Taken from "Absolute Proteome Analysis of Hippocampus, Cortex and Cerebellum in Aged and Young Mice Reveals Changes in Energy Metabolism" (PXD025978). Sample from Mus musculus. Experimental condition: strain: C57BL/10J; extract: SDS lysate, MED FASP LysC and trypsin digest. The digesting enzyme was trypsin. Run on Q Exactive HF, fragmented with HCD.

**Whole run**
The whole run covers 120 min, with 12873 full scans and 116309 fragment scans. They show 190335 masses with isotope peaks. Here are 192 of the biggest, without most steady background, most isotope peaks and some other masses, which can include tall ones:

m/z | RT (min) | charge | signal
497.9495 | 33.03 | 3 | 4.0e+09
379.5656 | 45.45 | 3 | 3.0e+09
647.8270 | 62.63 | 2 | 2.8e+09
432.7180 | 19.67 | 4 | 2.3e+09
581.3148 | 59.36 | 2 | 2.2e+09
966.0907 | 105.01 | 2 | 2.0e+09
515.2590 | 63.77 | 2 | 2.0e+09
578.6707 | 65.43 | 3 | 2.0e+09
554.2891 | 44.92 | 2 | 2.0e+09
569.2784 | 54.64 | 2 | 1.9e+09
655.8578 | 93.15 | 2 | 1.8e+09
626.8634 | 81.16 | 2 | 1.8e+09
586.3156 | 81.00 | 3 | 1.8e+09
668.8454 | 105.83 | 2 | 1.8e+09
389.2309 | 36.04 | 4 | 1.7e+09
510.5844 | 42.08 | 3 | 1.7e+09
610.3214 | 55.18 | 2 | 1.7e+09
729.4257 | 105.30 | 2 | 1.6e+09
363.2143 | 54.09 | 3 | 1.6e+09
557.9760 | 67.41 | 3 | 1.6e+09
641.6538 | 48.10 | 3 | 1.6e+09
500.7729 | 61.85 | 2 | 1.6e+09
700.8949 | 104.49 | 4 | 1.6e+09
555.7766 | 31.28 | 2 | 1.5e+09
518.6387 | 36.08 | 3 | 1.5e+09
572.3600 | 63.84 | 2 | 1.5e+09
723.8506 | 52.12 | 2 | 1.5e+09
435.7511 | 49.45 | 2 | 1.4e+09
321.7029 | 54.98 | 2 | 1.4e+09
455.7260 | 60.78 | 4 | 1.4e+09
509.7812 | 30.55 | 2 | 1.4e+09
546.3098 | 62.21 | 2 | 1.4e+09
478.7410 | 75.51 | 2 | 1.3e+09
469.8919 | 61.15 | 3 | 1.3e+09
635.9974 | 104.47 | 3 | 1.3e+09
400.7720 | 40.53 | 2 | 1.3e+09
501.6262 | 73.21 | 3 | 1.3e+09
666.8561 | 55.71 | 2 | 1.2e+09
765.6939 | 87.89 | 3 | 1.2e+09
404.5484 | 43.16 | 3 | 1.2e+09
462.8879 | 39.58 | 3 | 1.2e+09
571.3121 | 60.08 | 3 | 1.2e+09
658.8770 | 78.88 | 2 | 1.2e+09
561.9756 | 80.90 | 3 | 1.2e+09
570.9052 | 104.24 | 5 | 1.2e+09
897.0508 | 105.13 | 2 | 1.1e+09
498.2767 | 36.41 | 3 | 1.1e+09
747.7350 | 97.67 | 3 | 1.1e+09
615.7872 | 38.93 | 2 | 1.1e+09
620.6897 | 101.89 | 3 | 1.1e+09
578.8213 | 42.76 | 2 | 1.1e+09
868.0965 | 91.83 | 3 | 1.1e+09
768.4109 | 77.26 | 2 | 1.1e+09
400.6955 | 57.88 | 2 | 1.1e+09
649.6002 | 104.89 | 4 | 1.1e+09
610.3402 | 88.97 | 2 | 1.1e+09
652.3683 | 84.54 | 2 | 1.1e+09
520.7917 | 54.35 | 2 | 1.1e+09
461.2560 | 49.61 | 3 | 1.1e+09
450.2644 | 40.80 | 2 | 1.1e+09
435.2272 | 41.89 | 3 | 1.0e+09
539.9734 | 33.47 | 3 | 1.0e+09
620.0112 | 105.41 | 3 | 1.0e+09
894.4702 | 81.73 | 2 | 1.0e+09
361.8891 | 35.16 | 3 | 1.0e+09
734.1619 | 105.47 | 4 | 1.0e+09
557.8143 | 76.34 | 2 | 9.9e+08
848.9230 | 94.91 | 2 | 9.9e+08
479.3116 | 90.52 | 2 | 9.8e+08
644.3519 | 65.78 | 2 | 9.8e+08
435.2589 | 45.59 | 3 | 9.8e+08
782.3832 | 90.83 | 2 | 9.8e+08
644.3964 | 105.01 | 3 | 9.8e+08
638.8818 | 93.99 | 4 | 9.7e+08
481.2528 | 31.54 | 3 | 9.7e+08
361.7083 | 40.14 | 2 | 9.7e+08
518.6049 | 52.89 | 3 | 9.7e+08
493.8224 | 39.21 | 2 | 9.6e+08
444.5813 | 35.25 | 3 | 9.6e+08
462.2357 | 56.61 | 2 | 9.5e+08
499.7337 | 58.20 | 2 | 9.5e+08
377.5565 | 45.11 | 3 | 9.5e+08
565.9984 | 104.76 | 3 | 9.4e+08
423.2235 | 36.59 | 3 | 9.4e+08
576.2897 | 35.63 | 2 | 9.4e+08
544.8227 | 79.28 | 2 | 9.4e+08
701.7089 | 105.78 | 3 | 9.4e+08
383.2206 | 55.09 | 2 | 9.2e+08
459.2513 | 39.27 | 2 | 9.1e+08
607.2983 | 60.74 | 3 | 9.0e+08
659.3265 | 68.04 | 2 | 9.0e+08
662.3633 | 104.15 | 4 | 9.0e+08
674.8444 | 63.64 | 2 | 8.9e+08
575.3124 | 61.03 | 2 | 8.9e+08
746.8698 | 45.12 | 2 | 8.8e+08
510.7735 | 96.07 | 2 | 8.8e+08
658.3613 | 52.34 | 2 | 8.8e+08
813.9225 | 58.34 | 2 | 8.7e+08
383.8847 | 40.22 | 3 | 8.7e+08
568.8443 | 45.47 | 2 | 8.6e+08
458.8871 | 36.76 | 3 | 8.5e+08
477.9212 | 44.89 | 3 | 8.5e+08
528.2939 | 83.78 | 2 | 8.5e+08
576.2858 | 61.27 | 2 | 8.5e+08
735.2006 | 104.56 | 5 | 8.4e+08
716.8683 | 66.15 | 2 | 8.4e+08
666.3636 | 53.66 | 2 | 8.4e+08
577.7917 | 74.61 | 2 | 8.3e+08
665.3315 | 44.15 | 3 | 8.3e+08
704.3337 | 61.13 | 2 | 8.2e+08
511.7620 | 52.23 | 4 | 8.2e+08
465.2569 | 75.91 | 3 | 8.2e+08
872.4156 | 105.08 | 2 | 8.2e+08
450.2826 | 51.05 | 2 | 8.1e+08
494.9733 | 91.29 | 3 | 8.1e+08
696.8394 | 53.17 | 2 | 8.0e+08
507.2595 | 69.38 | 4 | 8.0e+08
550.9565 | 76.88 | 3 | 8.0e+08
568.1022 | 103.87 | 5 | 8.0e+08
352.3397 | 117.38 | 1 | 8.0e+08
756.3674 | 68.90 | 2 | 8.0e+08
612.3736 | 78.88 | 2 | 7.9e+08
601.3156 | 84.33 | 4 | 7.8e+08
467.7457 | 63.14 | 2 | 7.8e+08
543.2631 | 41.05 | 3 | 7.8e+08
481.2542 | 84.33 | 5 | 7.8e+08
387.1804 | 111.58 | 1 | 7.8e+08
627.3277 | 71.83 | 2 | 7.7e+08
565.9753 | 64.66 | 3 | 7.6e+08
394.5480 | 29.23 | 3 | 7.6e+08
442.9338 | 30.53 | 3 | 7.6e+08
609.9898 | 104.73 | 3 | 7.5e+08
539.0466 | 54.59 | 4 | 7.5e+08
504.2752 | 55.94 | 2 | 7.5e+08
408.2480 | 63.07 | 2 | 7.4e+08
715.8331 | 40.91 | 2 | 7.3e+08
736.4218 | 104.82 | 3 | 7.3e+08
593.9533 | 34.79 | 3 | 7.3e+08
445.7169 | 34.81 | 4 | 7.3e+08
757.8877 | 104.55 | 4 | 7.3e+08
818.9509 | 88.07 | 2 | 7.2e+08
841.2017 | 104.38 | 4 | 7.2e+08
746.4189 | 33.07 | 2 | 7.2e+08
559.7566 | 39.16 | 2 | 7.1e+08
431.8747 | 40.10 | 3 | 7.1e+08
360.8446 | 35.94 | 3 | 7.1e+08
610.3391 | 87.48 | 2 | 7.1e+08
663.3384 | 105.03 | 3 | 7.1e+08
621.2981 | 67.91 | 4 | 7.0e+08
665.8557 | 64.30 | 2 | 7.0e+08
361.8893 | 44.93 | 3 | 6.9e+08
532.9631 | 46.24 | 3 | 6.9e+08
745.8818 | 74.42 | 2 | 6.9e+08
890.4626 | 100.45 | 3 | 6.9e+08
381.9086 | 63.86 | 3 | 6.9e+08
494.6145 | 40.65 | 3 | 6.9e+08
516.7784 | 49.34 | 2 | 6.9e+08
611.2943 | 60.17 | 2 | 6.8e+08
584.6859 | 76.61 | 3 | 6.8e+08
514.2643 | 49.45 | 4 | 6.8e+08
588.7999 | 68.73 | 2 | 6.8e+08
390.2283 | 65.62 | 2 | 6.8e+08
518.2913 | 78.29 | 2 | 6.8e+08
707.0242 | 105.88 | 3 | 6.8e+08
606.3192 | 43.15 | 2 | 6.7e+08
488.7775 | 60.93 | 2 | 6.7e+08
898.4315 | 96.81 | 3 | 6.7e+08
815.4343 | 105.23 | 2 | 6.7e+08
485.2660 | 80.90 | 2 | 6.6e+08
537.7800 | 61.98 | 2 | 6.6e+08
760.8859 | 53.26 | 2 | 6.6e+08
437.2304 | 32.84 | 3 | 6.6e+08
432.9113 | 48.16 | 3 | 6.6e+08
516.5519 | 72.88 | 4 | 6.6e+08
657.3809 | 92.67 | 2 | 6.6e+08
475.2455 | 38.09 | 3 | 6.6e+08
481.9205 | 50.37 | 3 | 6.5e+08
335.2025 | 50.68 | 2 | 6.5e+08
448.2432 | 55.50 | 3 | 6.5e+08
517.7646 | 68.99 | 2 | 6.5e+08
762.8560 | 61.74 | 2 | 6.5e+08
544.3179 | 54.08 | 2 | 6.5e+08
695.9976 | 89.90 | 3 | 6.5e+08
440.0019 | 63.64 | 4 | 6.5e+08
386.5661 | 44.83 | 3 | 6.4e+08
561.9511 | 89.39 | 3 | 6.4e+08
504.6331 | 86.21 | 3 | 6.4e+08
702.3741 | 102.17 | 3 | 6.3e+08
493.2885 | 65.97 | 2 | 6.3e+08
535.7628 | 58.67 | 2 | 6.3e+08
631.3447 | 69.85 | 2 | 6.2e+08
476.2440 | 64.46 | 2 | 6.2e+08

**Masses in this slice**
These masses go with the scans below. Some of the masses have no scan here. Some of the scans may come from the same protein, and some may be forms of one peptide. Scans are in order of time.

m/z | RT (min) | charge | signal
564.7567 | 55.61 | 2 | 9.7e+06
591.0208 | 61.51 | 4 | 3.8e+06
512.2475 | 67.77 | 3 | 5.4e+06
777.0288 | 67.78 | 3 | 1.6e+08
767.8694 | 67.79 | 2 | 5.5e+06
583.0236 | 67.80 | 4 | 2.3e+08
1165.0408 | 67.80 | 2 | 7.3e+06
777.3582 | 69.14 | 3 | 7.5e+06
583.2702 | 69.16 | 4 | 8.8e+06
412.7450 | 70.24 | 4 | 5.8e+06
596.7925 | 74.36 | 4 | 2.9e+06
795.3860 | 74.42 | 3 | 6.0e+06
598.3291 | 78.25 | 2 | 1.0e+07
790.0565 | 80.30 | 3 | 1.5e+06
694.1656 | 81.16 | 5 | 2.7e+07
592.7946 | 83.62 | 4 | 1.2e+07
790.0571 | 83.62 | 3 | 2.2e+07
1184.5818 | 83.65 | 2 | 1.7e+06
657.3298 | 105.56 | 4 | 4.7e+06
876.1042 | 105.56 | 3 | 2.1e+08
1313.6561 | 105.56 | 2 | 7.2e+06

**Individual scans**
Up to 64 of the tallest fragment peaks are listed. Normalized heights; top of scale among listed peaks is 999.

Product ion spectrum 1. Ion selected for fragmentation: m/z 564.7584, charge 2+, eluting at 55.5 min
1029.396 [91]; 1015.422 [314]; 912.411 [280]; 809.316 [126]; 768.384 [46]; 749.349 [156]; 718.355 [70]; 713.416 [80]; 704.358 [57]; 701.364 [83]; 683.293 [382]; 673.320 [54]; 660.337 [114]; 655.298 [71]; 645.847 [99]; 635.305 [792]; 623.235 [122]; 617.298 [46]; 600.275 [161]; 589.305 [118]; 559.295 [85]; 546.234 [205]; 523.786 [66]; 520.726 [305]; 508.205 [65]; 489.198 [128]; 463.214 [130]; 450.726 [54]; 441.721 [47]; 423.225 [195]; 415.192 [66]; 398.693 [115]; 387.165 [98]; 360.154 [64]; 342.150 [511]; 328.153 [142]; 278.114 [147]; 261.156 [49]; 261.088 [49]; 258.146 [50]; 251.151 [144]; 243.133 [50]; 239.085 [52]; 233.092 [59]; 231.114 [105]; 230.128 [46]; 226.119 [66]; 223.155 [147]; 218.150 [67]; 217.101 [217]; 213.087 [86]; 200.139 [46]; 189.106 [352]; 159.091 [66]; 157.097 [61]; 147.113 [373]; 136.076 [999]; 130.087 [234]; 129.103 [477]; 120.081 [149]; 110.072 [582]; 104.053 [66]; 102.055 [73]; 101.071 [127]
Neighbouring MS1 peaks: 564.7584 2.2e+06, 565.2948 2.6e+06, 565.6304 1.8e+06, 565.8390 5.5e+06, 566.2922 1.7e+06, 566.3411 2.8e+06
Marked peaks: y1 (147.113), y3 (423.225), y5 (635.305), y6 (749.349), y7 (912.411), y8 (1015.422), b2 (217.101), y1-H2O (129.103), y1-NH3 (130.087), y2-H2O (258.146), y5-H2O (617.298), a2 (189.106), internal PD (213.087), internal YN (278.114), internal PDF (360.154), internal PDFE (489.198), immonium E (102.055), immonium F (120.081), immonium Y (136.076)
Suggested sequence: LCYNPDFEK, confident
Source protein: Glutathione S-transferase Mu 1 (Gstm1, P10649)

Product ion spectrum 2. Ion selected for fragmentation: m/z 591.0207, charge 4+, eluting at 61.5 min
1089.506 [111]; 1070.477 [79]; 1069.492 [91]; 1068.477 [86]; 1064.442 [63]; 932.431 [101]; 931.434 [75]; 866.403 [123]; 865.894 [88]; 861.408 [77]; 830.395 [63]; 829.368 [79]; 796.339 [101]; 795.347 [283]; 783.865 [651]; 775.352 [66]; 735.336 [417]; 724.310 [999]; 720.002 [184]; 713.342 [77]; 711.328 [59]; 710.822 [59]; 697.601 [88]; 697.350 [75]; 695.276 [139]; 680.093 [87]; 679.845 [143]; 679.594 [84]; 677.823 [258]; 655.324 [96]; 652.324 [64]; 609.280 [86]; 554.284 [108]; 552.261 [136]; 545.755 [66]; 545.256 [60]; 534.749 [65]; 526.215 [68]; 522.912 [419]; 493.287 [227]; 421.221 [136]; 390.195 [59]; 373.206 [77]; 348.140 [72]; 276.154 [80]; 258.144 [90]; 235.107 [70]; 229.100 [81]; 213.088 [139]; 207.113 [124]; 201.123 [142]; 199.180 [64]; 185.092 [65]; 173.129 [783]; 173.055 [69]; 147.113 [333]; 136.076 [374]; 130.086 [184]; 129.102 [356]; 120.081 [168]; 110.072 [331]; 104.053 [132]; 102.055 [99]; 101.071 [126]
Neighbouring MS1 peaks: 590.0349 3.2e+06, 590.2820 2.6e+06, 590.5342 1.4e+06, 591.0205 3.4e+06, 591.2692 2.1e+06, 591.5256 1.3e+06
Marked peaks: y1 (147.113), y2 (276.154), y3 (390.195), y10++ (677.823), y11++ (735.336), y12++ (783.865), y12+++ (522.912), b3 (421.221), b4 (552.261), b5 (609.280), b6 (724.310), b7 (795.347), y1-H2O (129.102), y1-NH3 (130.086), y2-H2O (258.144), y12-NH3++ (775.352), internal GD (173.055), internal PD-CO (185.092), internal PD (213.088), immonium Q (101.071), immonium E (102.055), immonium M (104.053), immonium F (120.081), immonium Y (136.076)
Suggested sequence: RYTMGDAPDFDRSQW[Dioxidation]LNEK, leaning
Source protein: Glutathione S-transferase Mu 1 (Gstm1, P10649), if the peptide is right

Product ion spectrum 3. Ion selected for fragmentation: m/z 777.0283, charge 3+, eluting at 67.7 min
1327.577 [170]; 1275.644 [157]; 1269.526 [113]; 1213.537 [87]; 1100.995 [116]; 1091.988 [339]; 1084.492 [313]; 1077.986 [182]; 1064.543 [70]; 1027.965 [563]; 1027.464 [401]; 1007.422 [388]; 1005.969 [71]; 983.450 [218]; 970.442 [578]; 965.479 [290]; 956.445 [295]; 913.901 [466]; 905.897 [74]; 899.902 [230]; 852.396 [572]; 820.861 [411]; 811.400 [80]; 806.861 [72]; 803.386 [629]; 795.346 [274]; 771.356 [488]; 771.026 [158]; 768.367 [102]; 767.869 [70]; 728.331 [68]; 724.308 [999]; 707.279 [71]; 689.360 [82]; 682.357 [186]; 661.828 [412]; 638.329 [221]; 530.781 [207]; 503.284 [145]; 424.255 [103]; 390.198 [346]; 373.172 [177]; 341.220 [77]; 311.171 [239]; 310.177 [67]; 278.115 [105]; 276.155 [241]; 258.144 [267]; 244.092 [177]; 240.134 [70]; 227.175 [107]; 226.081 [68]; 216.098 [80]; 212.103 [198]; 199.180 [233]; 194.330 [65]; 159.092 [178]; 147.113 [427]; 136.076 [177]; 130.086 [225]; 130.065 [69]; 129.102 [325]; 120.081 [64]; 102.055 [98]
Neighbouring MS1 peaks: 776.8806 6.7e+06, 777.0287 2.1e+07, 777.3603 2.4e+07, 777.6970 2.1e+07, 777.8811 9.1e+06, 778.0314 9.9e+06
Marked peaks: y1 (147.113), y2 (276.155), y3 (390.198), y4 (503.284), y5 (689.360), y8++ (530.781), y10++ (661.828), y12++ (767.869), y13++ (803.386), b6 (724.308), b7 (795.346), b9 (1007.422), b11 (1269.526), b14++ (820.861), b15++ (913.901), b16++ (970.442), b17++ (1027.464), b18++ (1091.988), y1-H2O (129.102), y1-NH3 (130.086), y2-H2O (258.144), y3-NH3 (373.172), y18-H2O++ (1077.986), b6-NH3 (707.279), p-H2O+++ (771.026), p-NH3+++ (771.356), internal SQ (216.098), internal NE-H2O (226.081), internal NE (244.092), immonium E (102.055), immonium F (120.081), immonium Y (136.076), immonium W (159.092), y12++ isotope (768.367), b17++ isotope (1027.965)
Suggested sequence: RYTMGDAPDFDRSQWLNEK, confident
Source protein: Glutathione S-transferase Mu 1 (Gstm1, P10649)

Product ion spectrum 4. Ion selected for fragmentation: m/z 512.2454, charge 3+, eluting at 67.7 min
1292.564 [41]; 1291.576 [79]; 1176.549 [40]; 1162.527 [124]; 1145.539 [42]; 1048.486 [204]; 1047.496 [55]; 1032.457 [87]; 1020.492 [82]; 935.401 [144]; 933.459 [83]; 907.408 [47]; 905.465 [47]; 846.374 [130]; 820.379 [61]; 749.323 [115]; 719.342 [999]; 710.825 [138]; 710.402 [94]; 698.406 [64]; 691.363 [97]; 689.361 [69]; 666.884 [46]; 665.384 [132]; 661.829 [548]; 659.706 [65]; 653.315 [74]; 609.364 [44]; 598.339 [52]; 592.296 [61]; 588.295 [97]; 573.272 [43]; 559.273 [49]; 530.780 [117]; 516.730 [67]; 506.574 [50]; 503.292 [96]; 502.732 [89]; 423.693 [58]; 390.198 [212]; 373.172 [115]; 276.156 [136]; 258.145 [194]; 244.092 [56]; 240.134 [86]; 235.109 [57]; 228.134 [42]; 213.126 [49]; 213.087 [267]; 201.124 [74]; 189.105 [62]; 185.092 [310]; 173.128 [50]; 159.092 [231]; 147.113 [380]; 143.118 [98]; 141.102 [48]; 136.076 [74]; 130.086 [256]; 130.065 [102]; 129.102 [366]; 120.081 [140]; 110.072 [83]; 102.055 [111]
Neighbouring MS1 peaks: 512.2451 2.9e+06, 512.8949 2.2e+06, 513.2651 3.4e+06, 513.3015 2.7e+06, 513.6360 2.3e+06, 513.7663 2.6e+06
Compared with scan 3, the neutral mass is about 794.35 Da lighter. The two peak together, so the shorter may have broken off the longer in the ion source. Shared peaks include scan 3's y1, y2, y3, y5, y8++ and y10++. Shifted by that mass, divided by the ion's charge: scan 3's b14++ to 423.693 (b7++ here), b15++ to 516.730 (b8++ here), b16++ to 573.272 (b9++ here).
Marked peaks: y1 (147.113), y2 (276.156), y3 (390.198), y5 (689.361), y8++ (530.780), y9++ (588.295), y10++ (661.829), y11++ (719.342), b2 (213.087), b7 (846.374), b7++ (423.693), b8 (1032.457), b8++ (516.730), b9 (1145.539), b9++ (573.272), y1-H2O (129.102), y1-NH3 (130.086), y2-H2O (258.145), y3-NH3 (373.172), y10-NH3++ (653.315), y11-NH3++ (710.825), a2 (185.092), p-NH3+++ (506.574), internal LN (228.134), internal NE (244.092), immonium E (102.055), immonium F (120.081), immonium W (159.092)
Suggested sequence: PDFDRSQWLNEK, fairly confident
Source protein: Glutathione S-transferase Mu 1 (Gstm1, P10649)

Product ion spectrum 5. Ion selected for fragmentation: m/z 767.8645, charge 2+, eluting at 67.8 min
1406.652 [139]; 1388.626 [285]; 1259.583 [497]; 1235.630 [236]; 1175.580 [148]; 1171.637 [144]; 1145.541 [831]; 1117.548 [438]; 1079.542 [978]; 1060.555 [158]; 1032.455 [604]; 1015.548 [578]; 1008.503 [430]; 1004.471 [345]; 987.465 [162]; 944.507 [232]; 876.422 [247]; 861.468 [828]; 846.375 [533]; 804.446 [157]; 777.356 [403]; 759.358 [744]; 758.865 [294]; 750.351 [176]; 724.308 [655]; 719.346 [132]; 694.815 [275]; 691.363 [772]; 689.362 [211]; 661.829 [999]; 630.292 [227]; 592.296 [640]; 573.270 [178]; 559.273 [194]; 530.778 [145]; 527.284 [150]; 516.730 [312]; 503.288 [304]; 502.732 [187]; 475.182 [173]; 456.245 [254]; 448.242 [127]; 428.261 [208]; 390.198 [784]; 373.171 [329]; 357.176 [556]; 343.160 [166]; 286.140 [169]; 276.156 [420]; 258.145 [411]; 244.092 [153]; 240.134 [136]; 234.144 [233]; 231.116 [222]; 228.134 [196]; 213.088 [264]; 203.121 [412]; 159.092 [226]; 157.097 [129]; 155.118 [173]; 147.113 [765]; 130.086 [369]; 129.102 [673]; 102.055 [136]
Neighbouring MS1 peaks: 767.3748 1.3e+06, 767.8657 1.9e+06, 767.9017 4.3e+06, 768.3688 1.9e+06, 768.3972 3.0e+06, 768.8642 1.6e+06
The same neutral mass as scan 4, at another charge and at about the same time. Shared peaks include scan 4's b9++, y1, y2, y3, y5, y8++, y10++ and y11++.
Marked peaks: y1 (147.113), y2 (276.156), y3 (390.198), y4 (503.288), y5 (689.362), y8 (1060.555), y8++ (530.778), y9 (1175.580), y10++ (661.829), y11++ (719.346), b2 (213.088), b4 (475.182), b7 (846.375), b8 (1032.455), b8++ (516.730), b9 (1145.541), b9++ (573.270), b10 (1259.583), b10++ (630.292), b11 (1388.626), b11++ (694.815), y1-H2O (129.102), y1-NH3 (130.086), y2-H2O (258.145), y3-NH3 (373.171), a9 (1117.548), p-H2O++ (758.865), p-NH3++ (759.358), internal LN (228.134), internal NE (244.092), internal LNE (357.176), immonium E (102.055), immonium W (159.092)
Suggested sequence: PDFDRSQWLNEK, fairly confident
Source protein: Glutathione S-transferase Mu 1 (Gstm1, P10649)

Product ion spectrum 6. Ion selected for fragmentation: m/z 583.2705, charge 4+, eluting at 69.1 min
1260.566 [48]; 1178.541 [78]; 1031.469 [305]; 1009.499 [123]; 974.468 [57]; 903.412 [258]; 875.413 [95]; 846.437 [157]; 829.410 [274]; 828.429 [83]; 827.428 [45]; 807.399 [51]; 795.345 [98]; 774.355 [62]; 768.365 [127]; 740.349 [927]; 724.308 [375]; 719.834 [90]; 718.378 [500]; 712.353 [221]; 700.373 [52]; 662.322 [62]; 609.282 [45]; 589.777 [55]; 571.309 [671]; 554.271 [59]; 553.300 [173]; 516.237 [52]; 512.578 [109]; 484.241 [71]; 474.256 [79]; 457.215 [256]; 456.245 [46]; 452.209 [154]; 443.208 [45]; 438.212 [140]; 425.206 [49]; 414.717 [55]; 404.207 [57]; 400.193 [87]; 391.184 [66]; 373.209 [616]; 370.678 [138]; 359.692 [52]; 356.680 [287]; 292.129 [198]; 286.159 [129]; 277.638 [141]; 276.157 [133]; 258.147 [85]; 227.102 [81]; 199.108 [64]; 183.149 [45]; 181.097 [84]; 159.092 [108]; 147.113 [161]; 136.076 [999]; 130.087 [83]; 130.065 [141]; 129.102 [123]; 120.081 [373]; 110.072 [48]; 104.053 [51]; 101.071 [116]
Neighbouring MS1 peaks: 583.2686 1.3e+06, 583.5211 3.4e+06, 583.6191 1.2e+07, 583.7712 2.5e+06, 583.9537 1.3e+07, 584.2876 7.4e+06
Compared with scan 3, the neutral mass is about 0.99 Da heavier. The peaks in common include scan 3's b6, b7, y1 and y2. Moved by the same mass, divided by the ion's charge: that scan's y3 to 391.184, y10++ to 662.322, y12++ to 768.365.
Marked peaks: y1 (147.113), y2 (276.157), y3 (391.184), y10++ (662.322), y11++ (719.834), y12++ (768.365), y12+++ (512.578), b5 (609.282), b6 (724.308), b7 (795.345), y1-H2O (129.102), y1-NH3 (130.087), y2-H2O (258.147), immonium Q (101.071), immonium M (104.053), immonium F (120.081), immonium Y (136.076), immonium W (159.092)
Suggested sequence: RYTMGDAPDFDRSQWLN[Deamidated]EK, fairly confident
Source protein: Glutathione S-transferase Mu 1 (Gstm1, P10649)

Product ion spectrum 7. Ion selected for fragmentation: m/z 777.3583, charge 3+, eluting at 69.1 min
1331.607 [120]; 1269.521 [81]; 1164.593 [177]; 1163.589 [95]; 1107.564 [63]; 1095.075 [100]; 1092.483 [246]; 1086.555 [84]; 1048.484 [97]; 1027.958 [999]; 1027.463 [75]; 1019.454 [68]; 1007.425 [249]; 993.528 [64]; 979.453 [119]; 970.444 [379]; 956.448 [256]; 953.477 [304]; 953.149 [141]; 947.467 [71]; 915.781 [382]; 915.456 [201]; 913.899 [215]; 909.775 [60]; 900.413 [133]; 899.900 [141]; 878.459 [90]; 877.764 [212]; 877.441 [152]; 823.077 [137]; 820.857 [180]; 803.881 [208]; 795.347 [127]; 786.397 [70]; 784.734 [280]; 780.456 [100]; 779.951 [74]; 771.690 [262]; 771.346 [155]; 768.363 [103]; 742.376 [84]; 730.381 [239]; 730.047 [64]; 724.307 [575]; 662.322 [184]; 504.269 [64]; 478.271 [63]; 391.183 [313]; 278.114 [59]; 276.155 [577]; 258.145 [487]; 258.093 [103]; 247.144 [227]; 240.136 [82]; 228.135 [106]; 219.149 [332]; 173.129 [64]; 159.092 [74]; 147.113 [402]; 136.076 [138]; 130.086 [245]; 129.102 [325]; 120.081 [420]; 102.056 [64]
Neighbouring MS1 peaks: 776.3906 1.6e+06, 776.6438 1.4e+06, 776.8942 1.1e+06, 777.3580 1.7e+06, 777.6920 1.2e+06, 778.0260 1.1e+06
Same neutral mass as scan 6, at another charge and at about the same time. Shared peaks include that scan's b6, b7, y1, y2, y3, y10++ and y12++.
Marked peaks: y1 (147.113), y2 (276.155), y3 (391.183), y4 (504.269), y10++ (662.322), y12++ (768.363), y13++ (803.881), b6 (724.307), b7 (795.347), b9 (1007.425), b11 (1269.521), b14++ (820.857), b15++ (913.899), b16++ (970.444), b17++ (1027.958), b18++ (1092.483), y1-H2O (129.102), y1-NH3 (130.086), y2-H2O (258.145), b17-NH3++ (1019.454), p-H2O+++ (771.346), p-NH3+++ (771.690), immonium E (102.056), immonium F (120.081), immonium Y (136.076), immonium W (159.092)
Suggested sequence: RYTMGDAPDFDRSQWLN[Deamidated]EK, confident
Source protein: Glutathione S-transferase Mu 1 (Gstm1, P10649)

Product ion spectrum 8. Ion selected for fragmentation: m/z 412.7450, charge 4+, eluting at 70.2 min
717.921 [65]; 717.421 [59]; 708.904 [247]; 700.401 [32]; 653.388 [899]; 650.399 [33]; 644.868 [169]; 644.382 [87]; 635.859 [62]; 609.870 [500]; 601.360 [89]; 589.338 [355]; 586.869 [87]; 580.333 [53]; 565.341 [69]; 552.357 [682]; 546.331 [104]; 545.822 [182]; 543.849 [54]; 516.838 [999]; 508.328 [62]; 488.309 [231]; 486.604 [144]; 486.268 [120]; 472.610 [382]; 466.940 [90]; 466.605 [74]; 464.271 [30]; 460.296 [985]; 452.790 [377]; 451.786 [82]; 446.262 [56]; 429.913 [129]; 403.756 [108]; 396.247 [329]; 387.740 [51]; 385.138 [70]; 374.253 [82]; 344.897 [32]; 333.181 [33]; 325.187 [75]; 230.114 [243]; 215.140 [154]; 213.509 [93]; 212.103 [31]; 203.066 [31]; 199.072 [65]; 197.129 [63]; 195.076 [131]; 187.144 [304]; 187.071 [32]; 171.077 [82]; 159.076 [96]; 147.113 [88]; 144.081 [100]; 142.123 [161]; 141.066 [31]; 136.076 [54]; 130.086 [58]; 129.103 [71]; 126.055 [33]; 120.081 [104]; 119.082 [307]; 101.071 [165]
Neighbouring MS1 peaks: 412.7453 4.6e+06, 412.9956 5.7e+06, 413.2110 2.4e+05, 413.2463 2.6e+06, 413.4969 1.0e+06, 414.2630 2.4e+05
Marked peaks: y1 (147.113), y3 (374.253), y5 (650.399), y6++ (403.756), y7++ (460.296), y8++ (516.838), y8+++ (344.897), y9++ (552.357), y10++ (609.870), y11++ (653.388), y12++ (717.421), b2 (215.140), y1-H2O (129.103), y1-NH3 (130.086), y7-NH3++ (451.786), y8-NH3++ (508.328), y9-NH3++ (543.849), y10-NH3++ (601.360), y11-H2O++ (644.382), y11-NH3++ (644.868), y12-NH3++ (708.904), b2-H2O (197.129), b3-H2O (325.187), a2 (187.144), internal N[Deamidated]A-CO (159.076), internal N[Deamidated]A (187.071), internal SN[Deamidated] (203.066), internal TQ-H2O (212.103), internal TQ (230.114), immonium Q (101.071), immonium Y (136.076), y12++ isotope (717.921)
Suggested sequence: ITQSN[Deamidated]AILRYIARK, tentative; else ITQSN[Deamidated]AILRYLARK, tentative
Source protein: Glutathione S-transferase Mu 1 (Gstm1, P10649) (or a close relative)

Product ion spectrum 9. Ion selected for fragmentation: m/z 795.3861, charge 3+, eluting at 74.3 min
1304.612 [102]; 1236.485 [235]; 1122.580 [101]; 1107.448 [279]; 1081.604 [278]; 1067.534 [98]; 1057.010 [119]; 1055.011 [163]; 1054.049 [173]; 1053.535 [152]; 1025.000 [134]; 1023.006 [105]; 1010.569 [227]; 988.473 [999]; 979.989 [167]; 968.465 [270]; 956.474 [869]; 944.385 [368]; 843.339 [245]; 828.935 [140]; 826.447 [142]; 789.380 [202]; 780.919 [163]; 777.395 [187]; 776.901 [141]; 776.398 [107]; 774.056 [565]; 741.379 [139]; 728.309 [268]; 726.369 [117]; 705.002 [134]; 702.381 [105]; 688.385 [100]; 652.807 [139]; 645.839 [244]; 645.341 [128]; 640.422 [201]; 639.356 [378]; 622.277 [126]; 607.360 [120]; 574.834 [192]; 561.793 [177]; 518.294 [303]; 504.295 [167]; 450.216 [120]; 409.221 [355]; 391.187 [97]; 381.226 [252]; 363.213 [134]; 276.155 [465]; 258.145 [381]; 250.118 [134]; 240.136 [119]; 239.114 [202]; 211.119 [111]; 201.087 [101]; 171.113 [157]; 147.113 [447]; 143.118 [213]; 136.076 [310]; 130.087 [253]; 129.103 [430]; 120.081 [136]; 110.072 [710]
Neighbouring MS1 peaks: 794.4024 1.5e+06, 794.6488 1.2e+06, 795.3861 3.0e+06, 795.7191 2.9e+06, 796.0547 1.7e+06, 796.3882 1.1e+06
Marked peaks: y1 (147.113), y2 (276.155), y3 (391.187), y6 (728.309), y7 (843.339), y8 (944.385), y9 (1107.448), y10 (1236.485), y16++ (988.473), y17++ (1057.010), y17+++ (705.002), b2 (171.113), b4 (409.221), b9++ (518.294), b10++ (574.834), b11++ (639.356), b14++ (828.935), b18++ (1055.011), y1-H2O (129.103), y1-NH3 (130.087), y2-H2O (258.145), y16-CH4SO++ (956.474), y17-CH4SO++ (1025.000), a2 (143.118), a4 (381.226), p-CH4SO+++ (774.056), p-H2O+++ (789.380), internal TH-CO (211.119), internal TH (239.114), immonium H (110.072), immonium Y (136.076)
Suggested sequence: GLTHPIRM[Oxidation]LLEYTDSSYDEK, confident
Source protein: Glutathione S-transferase Mu 1 (Gstm1, P10649)

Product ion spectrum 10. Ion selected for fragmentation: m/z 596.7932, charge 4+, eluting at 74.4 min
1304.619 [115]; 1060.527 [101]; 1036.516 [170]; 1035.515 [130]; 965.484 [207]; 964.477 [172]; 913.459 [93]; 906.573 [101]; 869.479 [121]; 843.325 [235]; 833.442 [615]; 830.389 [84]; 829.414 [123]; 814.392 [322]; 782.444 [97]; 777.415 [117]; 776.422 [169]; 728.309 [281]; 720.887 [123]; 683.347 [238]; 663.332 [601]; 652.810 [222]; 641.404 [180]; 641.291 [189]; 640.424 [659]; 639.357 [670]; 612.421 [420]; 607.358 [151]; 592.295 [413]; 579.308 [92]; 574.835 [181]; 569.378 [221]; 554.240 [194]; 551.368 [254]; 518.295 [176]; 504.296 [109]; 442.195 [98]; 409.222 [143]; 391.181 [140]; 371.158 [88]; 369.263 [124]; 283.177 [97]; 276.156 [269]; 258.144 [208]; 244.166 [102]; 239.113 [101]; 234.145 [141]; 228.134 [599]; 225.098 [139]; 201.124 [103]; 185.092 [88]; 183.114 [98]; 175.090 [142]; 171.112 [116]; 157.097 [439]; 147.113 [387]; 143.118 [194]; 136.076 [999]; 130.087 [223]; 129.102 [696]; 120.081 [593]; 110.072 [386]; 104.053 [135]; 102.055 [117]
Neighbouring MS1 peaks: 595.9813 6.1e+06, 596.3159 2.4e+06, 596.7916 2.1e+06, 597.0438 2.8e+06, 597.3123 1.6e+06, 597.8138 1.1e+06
The same neutral mass as scan 9, in a different charge state and at about the same time. The peaks in common include that scan's b9++, b10++, b11++, y1, y2, y3, y6 and y7.
Marked peaks: y1 (147.113), y2 (276.156), y3 (391.181), y4 (554.240), y6 (728.309), y7 (843.325), b2 (171.112), b4 (409.222), b9++ (518.295), b10++ (574.835), b11++ (639.357), b12++ (720.887), y1-H2O (129.102), y1-NH3 (130.087), y2-H2O (258.144), a2 (143.118), a3 (244.166), p-H2O++++ (592.295), immonium E (102.055), immonium M (104.053), immonium H (110.072), immonium Y (136.076)
Suggested sequence: GLTHPIRM[Oxidation]LLEYTDSSYDEK, confident
Source protein: Glutathione S-transferase Mu 1 (Gstm1, P10649)

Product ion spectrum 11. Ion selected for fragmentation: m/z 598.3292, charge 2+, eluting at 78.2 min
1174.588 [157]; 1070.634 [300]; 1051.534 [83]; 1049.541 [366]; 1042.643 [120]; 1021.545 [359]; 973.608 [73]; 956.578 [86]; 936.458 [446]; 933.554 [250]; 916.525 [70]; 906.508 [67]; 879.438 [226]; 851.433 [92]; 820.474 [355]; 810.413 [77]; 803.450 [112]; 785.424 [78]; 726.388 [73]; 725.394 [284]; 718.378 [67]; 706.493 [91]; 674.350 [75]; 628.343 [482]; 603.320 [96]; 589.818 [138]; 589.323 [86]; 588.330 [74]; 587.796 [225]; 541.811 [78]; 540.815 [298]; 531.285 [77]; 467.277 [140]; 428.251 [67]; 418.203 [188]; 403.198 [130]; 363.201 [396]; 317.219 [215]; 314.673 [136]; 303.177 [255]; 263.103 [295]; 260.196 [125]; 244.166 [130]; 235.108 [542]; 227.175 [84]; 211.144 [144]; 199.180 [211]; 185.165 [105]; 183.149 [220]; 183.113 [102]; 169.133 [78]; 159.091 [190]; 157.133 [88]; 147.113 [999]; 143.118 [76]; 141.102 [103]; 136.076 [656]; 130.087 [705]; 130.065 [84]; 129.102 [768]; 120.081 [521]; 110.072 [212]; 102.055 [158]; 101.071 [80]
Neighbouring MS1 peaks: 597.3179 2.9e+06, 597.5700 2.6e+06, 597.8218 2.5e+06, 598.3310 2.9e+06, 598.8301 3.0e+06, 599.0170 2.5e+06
Marked peaks: y1 (147.113), y2 (260.196), y3 (317.219), y7 (820.474), y8 (933.554), y8++ (467.277), y9++ (540.815), b2 (263.103), b5 (603.320), b7 (879.438), b8 (936.458), b9 (1049.541), y1-H2O (129.102), y1-NH3 (130.087), y4-H2O (428.251), y7-NH3 (803.450), y8-NH3 (916.525), a2 (235.108), a9 (1021.545), p-H2O++ (589.323), p-NH3++ (589.818), immonium E (102.055), immonium F (120.081)
Suggested sequence: DFLARFEGLK, leaning; else DFIARFEGLK, doubtful
Source protein: Glutathione S-transferase Mu 1 (Gstm1, P10649) (or a close relative)

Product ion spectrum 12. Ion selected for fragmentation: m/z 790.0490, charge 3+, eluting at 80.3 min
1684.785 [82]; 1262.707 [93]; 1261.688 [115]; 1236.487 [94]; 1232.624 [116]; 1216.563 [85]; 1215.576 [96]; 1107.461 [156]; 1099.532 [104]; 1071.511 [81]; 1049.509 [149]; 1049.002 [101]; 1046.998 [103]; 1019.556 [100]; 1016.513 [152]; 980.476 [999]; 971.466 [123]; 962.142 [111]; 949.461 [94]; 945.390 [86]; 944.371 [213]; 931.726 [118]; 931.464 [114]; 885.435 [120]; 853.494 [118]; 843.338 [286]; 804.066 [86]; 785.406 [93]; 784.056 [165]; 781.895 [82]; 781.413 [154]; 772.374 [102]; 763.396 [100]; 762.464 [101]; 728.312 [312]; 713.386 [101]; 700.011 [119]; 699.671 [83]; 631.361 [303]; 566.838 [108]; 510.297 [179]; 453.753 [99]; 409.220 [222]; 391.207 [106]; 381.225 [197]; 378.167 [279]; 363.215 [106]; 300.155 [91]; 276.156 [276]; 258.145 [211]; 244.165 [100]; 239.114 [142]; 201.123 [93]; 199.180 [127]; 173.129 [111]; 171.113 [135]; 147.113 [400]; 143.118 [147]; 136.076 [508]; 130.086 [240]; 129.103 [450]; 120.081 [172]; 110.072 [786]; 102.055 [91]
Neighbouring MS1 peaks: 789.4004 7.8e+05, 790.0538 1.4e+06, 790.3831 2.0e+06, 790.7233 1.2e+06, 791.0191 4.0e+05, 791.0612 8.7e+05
Compared with scan 9, this peptide measures about 16.01 Da lighter. Recurring here: scan 9's b4, y1, y2, y6, y7, y8, y9 and y10. Moved by the same mass, divided by the ion's charge: scan 9's b9++ to 510.297, b10++ to 566.838, b11++ to 631.361, b18++ to 1046.998, y16++ to 980.476.
Marked peaks: y1 (147.113), y2 (276.156), y6 (728.312), y7 (843.338), y8 (944.371), y9 (1107.461), y10 (1236.487), y16++ (980.476), y17++ (1049.002), y17+++ (699.671), y18++ (1099.532), b2 (171.113), b4 (409.220), b8++ (453.753), b9++ (510.297), b10++ (566.838), b11++ (631.361), b18++ (1046.998), y1-H2O (129.103), y1-NH3 (130.086), y2-H2O (258.145), y16-H2O++ (971.466), b4-H2O (391.207), a2 (143.118), a3 (244.165), a4 (381.225), p-H2O+++ (784.056), internal TH (239.114), immonium E (102.055), immonium H (110.072), immonium Y (136.076), y17+++ isotope (700.011), y17++ isotope (1049.509)
Suggested sequence: GLTHPIRMLLEYTDSSYDEK, fairly confident
Source protein: Glutathione S-transferase Mu 1 (Gstm1, P10649)

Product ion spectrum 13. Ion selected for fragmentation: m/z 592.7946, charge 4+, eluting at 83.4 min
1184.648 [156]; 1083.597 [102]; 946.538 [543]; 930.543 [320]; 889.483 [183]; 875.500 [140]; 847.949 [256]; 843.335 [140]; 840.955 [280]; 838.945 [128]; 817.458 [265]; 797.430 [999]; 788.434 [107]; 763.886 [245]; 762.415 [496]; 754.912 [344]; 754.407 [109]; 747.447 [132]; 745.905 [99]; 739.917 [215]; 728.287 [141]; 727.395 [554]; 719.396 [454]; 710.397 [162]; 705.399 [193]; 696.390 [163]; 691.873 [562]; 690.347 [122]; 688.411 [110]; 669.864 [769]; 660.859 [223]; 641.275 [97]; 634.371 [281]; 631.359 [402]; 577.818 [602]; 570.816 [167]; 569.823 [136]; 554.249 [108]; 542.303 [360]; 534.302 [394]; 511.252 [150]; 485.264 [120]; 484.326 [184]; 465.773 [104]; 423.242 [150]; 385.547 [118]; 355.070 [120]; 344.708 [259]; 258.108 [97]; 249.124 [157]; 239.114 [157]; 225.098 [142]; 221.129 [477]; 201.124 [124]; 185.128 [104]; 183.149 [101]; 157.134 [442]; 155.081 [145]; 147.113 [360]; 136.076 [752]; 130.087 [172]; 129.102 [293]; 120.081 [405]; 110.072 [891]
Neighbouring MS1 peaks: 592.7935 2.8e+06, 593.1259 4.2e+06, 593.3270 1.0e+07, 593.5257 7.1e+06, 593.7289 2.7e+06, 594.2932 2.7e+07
Same neutral mass as scan 12, at another charge, but 3 min later. Shared peaks include that scan's b11++, y1 and y7.
Marked peaks: y1 (147.113), y4 (554.249), y5 (641.275), y7 (843.335), b11++ (631.359), y1-H2O (129.102), y1-NH3 (130.087), b8-NH3 (889.483), b13-H2O++ (754.407), b13-NH3++ (754.912), immonium H (110.072), immonium Y (136.076)
Suggested sequence: GLTHPIRMLLEYTDSSYDEK, fairly confident
Source protein: Glutathione S-transferase Mu 1 (Gstm1, P10649)

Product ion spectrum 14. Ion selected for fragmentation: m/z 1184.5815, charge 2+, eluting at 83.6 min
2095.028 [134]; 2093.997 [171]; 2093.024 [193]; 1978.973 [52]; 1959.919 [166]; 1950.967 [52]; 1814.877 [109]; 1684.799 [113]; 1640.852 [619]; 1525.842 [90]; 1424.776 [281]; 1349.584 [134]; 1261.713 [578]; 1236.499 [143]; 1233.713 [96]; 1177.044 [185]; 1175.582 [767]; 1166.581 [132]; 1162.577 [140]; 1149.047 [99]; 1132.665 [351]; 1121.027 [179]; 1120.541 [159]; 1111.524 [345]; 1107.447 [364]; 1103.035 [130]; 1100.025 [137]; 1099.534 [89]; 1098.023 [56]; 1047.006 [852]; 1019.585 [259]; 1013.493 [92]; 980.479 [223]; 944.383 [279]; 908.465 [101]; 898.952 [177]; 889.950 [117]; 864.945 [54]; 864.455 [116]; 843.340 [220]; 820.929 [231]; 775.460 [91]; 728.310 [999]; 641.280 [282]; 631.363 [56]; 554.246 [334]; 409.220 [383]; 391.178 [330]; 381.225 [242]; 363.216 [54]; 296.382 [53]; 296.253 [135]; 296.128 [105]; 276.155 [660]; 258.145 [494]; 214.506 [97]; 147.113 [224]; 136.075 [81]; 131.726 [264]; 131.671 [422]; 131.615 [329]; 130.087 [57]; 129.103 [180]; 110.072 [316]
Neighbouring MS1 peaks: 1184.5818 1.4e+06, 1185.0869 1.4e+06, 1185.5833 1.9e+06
Same neutral mass as scan 13, in a different charge state and at about the same time. Recurring here: that scan's b11++, y1, y4, y5 and y7.
Marked peaks: y1 (147.113), y2 (276.155), y3 (391.178), y4 (554.246), y5 (641.280), y6 (728.310), y7 (843.340), y8 (944.383), y9 (1107.447), y10 (1236.499), y11 (1349.584), y16 (1959.919), y16++ (980.479), y18++ (1099.534), b4 (409.220), b7 (775.460), b9 (1019.585), b10 (1132.665), b11 (1261.713), b11++ (631.363), b12 (1424.776), b13 (1525.842), b14 (1640.852), b14++ (820.929), b15++ (864.455), b18 (2093.024), b18++ (1047.006), b19++ (1111.524), y1-H2O (129.103), y1-NH3 (130.087), y2-H2O (258.145), b16-H2O++ (898.952), a4 (381.225), a11 (1233.713), p-H2O++ (1175.582), immonium H (110.072), immonium Y (136.075)
Suggested sequence: GLTHPIRMLLEYTDSSYDEK, confident
Source protein: Glutathione S-transferase Mu 1 (Gstm1, P10649)

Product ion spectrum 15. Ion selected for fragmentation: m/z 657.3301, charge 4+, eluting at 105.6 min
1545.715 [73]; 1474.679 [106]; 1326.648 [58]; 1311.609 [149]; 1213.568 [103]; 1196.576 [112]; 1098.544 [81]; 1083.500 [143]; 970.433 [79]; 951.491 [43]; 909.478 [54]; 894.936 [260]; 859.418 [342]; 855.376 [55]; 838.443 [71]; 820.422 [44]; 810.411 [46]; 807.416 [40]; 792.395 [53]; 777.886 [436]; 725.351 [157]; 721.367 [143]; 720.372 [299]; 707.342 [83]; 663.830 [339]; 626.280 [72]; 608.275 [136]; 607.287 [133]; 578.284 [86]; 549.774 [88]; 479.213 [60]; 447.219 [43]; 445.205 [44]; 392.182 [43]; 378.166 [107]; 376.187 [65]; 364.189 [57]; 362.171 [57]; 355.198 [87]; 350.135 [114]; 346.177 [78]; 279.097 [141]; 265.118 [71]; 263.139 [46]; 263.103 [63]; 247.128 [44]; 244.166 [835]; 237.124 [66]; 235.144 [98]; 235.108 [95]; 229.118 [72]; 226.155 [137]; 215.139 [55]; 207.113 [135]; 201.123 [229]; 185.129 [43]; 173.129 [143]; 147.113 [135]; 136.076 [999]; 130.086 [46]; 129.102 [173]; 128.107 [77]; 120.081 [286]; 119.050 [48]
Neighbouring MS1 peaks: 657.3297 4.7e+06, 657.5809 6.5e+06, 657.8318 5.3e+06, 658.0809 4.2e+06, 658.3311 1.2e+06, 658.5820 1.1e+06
Marked peaks: y1 (147.113), y2 (244.166), y6 (807.416), y8 (1098.544), y8++ (549.774), y9 (1213.568), y9++ (607.287), y10 (1326.648), y10++ (663.830), y11++ (720.372), y12++ (777.886), y13++ (859.418), y14++ (894.936), b2 (201.123), b3 (364.189), b5 (578.284), b6 (725.351), b7 (838.443), b8 (909.478), y1-H2O (129.102), y1-NH3 (130.086), y2-H2O (226.155), y3-H2O (355.198), b3-H2O (346.177), b6-H2O (707.342), b7-H2O (820.422), a2 (173.129), internal LA (185.129), internal AY-CO (207.113), internal DI (229.118), internal AY (235.108), internal YV-CO (235.144), internal TY-CO (237.124), internal DF (263.103), internal YV (263.139), internal TY (265.118), internal YD (279.097), internal AYD (350.135), internal VDF (362.171), internal DFL (376.187), internal YVD (378.166), internal YDI (392.182), internal TYVD (479.213), immonium F (120.081), immonium Y (136.076)
Suggested sequence: VTYVDFLAYDILDQYRMFEPK, confident
Source protein: Glutathione S-transferase Mu 1 (Gstm1, P10649) (or a close relative)

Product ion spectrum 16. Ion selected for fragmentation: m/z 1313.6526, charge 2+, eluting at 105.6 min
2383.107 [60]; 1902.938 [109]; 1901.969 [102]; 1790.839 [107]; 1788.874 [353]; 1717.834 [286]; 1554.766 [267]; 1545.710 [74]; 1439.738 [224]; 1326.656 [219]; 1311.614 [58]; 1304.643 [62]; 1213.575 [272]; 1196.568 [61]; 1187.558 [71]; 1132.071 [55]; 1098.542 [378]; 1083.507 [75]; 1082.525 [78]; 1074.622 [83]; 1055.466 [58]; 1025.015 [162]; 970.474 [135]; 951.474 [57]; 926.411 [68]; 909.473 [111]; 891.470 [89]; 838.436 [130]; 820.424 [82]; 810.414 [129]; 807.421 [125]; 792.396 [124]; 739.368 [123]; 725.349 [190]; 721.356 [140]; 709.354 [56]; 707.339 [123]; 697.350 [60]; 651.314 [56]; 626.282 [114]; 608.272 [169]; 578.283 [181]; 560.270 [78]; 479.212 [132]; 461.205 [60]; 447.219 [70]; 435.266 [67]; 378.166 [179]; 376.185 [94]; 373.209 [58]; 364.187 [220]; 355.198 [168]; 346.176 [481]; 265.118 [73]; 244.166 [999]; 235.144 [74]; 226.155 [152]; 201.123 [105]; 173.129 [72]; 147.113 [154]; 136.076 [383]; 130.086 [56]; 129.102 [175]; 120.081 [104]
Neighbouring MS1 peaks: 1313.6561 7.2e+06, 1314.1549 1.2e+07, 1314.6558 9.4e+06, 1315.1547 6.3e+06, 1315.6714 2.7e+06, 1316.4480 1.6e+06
The same neutral mass as scan 15, in a different charge state and at about the same time. The peaks in common include scan 15's b7, b8, y1, y2, y6, y8, y9 and y10.
Marked peaks: y1 (147.113), y2 (244.166), y3 (373.209), y5 (651.314), y6 (807.421), y7 (970.474), y8 (1098.542), y9 (1213.575), y10 (1326.656), y11 (1439.738), y12 (1554.766), y13 (1717.834), y14 (1788.874), y15 (1901.969), y15++ (951.474), y16++ (1025.015), y17++ (1082.525), y18++ (1132.071), b2 (201.123), b3 (364.187), b5 (578.283), b6 (725.349), b7 (838.436), b8 (909.473), b10 (1187.558), b19 (2383.107), y1-H2O (129.102), y1-NH3 (130.086), y2-H2O (226.155), y3-H2O (355.198), b3-H2O (346.176), b5-H2O (560.270), b6-H2O (707.339), b7-H2O (820.424), b8-H2O (891.470), a2 (173.129), p-H2O++ (1304.643), internal TY (265.118), internal DFL (376.185), internal YVD (378.166), internal TYVD (479.212), immonium F (120.081), immonium Y (136.076)
Suggested sequence: VTYVDFLAYDILDQYRMFEPK, confident
Source protein: Glutathione S-transferase Mu 1 (Gstm1, P10649) (or a close relative)

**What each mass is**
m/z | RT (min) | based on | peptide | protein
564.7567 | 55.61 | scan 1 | LCYNPDFEK | Gstm1
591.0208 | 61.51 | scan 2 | RYTMGDAPDFDRSQW[Dioxidation]LNEK (uncertain) | Gstm1, if the peptide is right
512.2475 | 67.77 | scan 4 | PDFDRSQWLNEK | Gstm1
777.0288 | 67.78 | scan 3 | RYTMGDAPDFDRSQWLNEK | Gstm1
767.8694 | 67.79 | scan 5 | PDFDRSQWLNEK | Gstm1
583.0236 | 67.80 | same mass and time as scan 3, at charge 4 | RYTMGDAPDFDRSQWLNEK | Gstm1
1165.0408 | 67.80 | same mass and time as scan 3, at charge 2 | RYTMGDAPDFDRSQWLNEK | Gstm1
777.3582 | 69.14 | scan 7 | RYTMGDAPDFDRSQWLN[Deamidated]EK | Gstm1
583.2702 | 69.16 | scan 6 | RYTMGDAPDFDRSQWLN[Deamidated]EK | Gstm1
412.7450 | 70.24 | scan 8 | ITQSN[Deamidated]AILRYIARK (I or L uncertain) | Gstm1 (or a close relative)
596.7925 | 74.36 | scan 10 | GLTHPIRM[Oxidation]LLEYTDSSYDEK | Gstm1
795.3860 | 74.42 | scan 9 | GLTHPIRM[Oxidation]LLEYTDSSYDEK | Gstm1
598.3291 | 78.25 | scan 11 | DFLARFEGLK (I or L uncertain) | Gstm1 (or a close relative)
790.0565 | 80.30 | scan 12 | GLTHPIRMLLEYTDSSYDEK | Gstm1
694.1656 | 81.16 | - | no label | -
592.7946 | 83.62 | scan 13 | GLTHPIRMLLEYTDSSYDEK | Gstm1
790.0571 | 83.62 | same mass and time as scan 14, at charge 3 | GLTHPIRMLLEYTDSSYDEK | Gstm1
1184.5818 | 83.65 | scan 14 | GLTHPIRMLLEYTDSSYDEK | Gstm1
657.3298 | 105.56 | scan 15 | VTYVDFLAYDILDQYRMFEPK | Gstm1 (or a close relative)
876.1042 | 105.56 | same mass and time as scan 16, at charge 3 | VTYVDFLAYDILDQYRMFEPK | Gstm1 (or a close relative)
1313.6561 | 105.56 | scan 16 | VTYVDFLAYDILDQYRMFEPK | Gstm1 (or a close relative)

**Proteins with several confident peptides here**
- Scans 1, 3, 4, 5, 6, 7, 8, 9, 10, 11, 12, 13, 14, 15 and 16: 7 peptides of Glutathione S-transferase Mu 1 (Gstm1, P10649). These scans cover residues 12-50, 70-83, 114-122, 153-173 and 183-192 of its 218 residues. 3 of the peptides could also come from a close relative. Scan 2 may belong here too.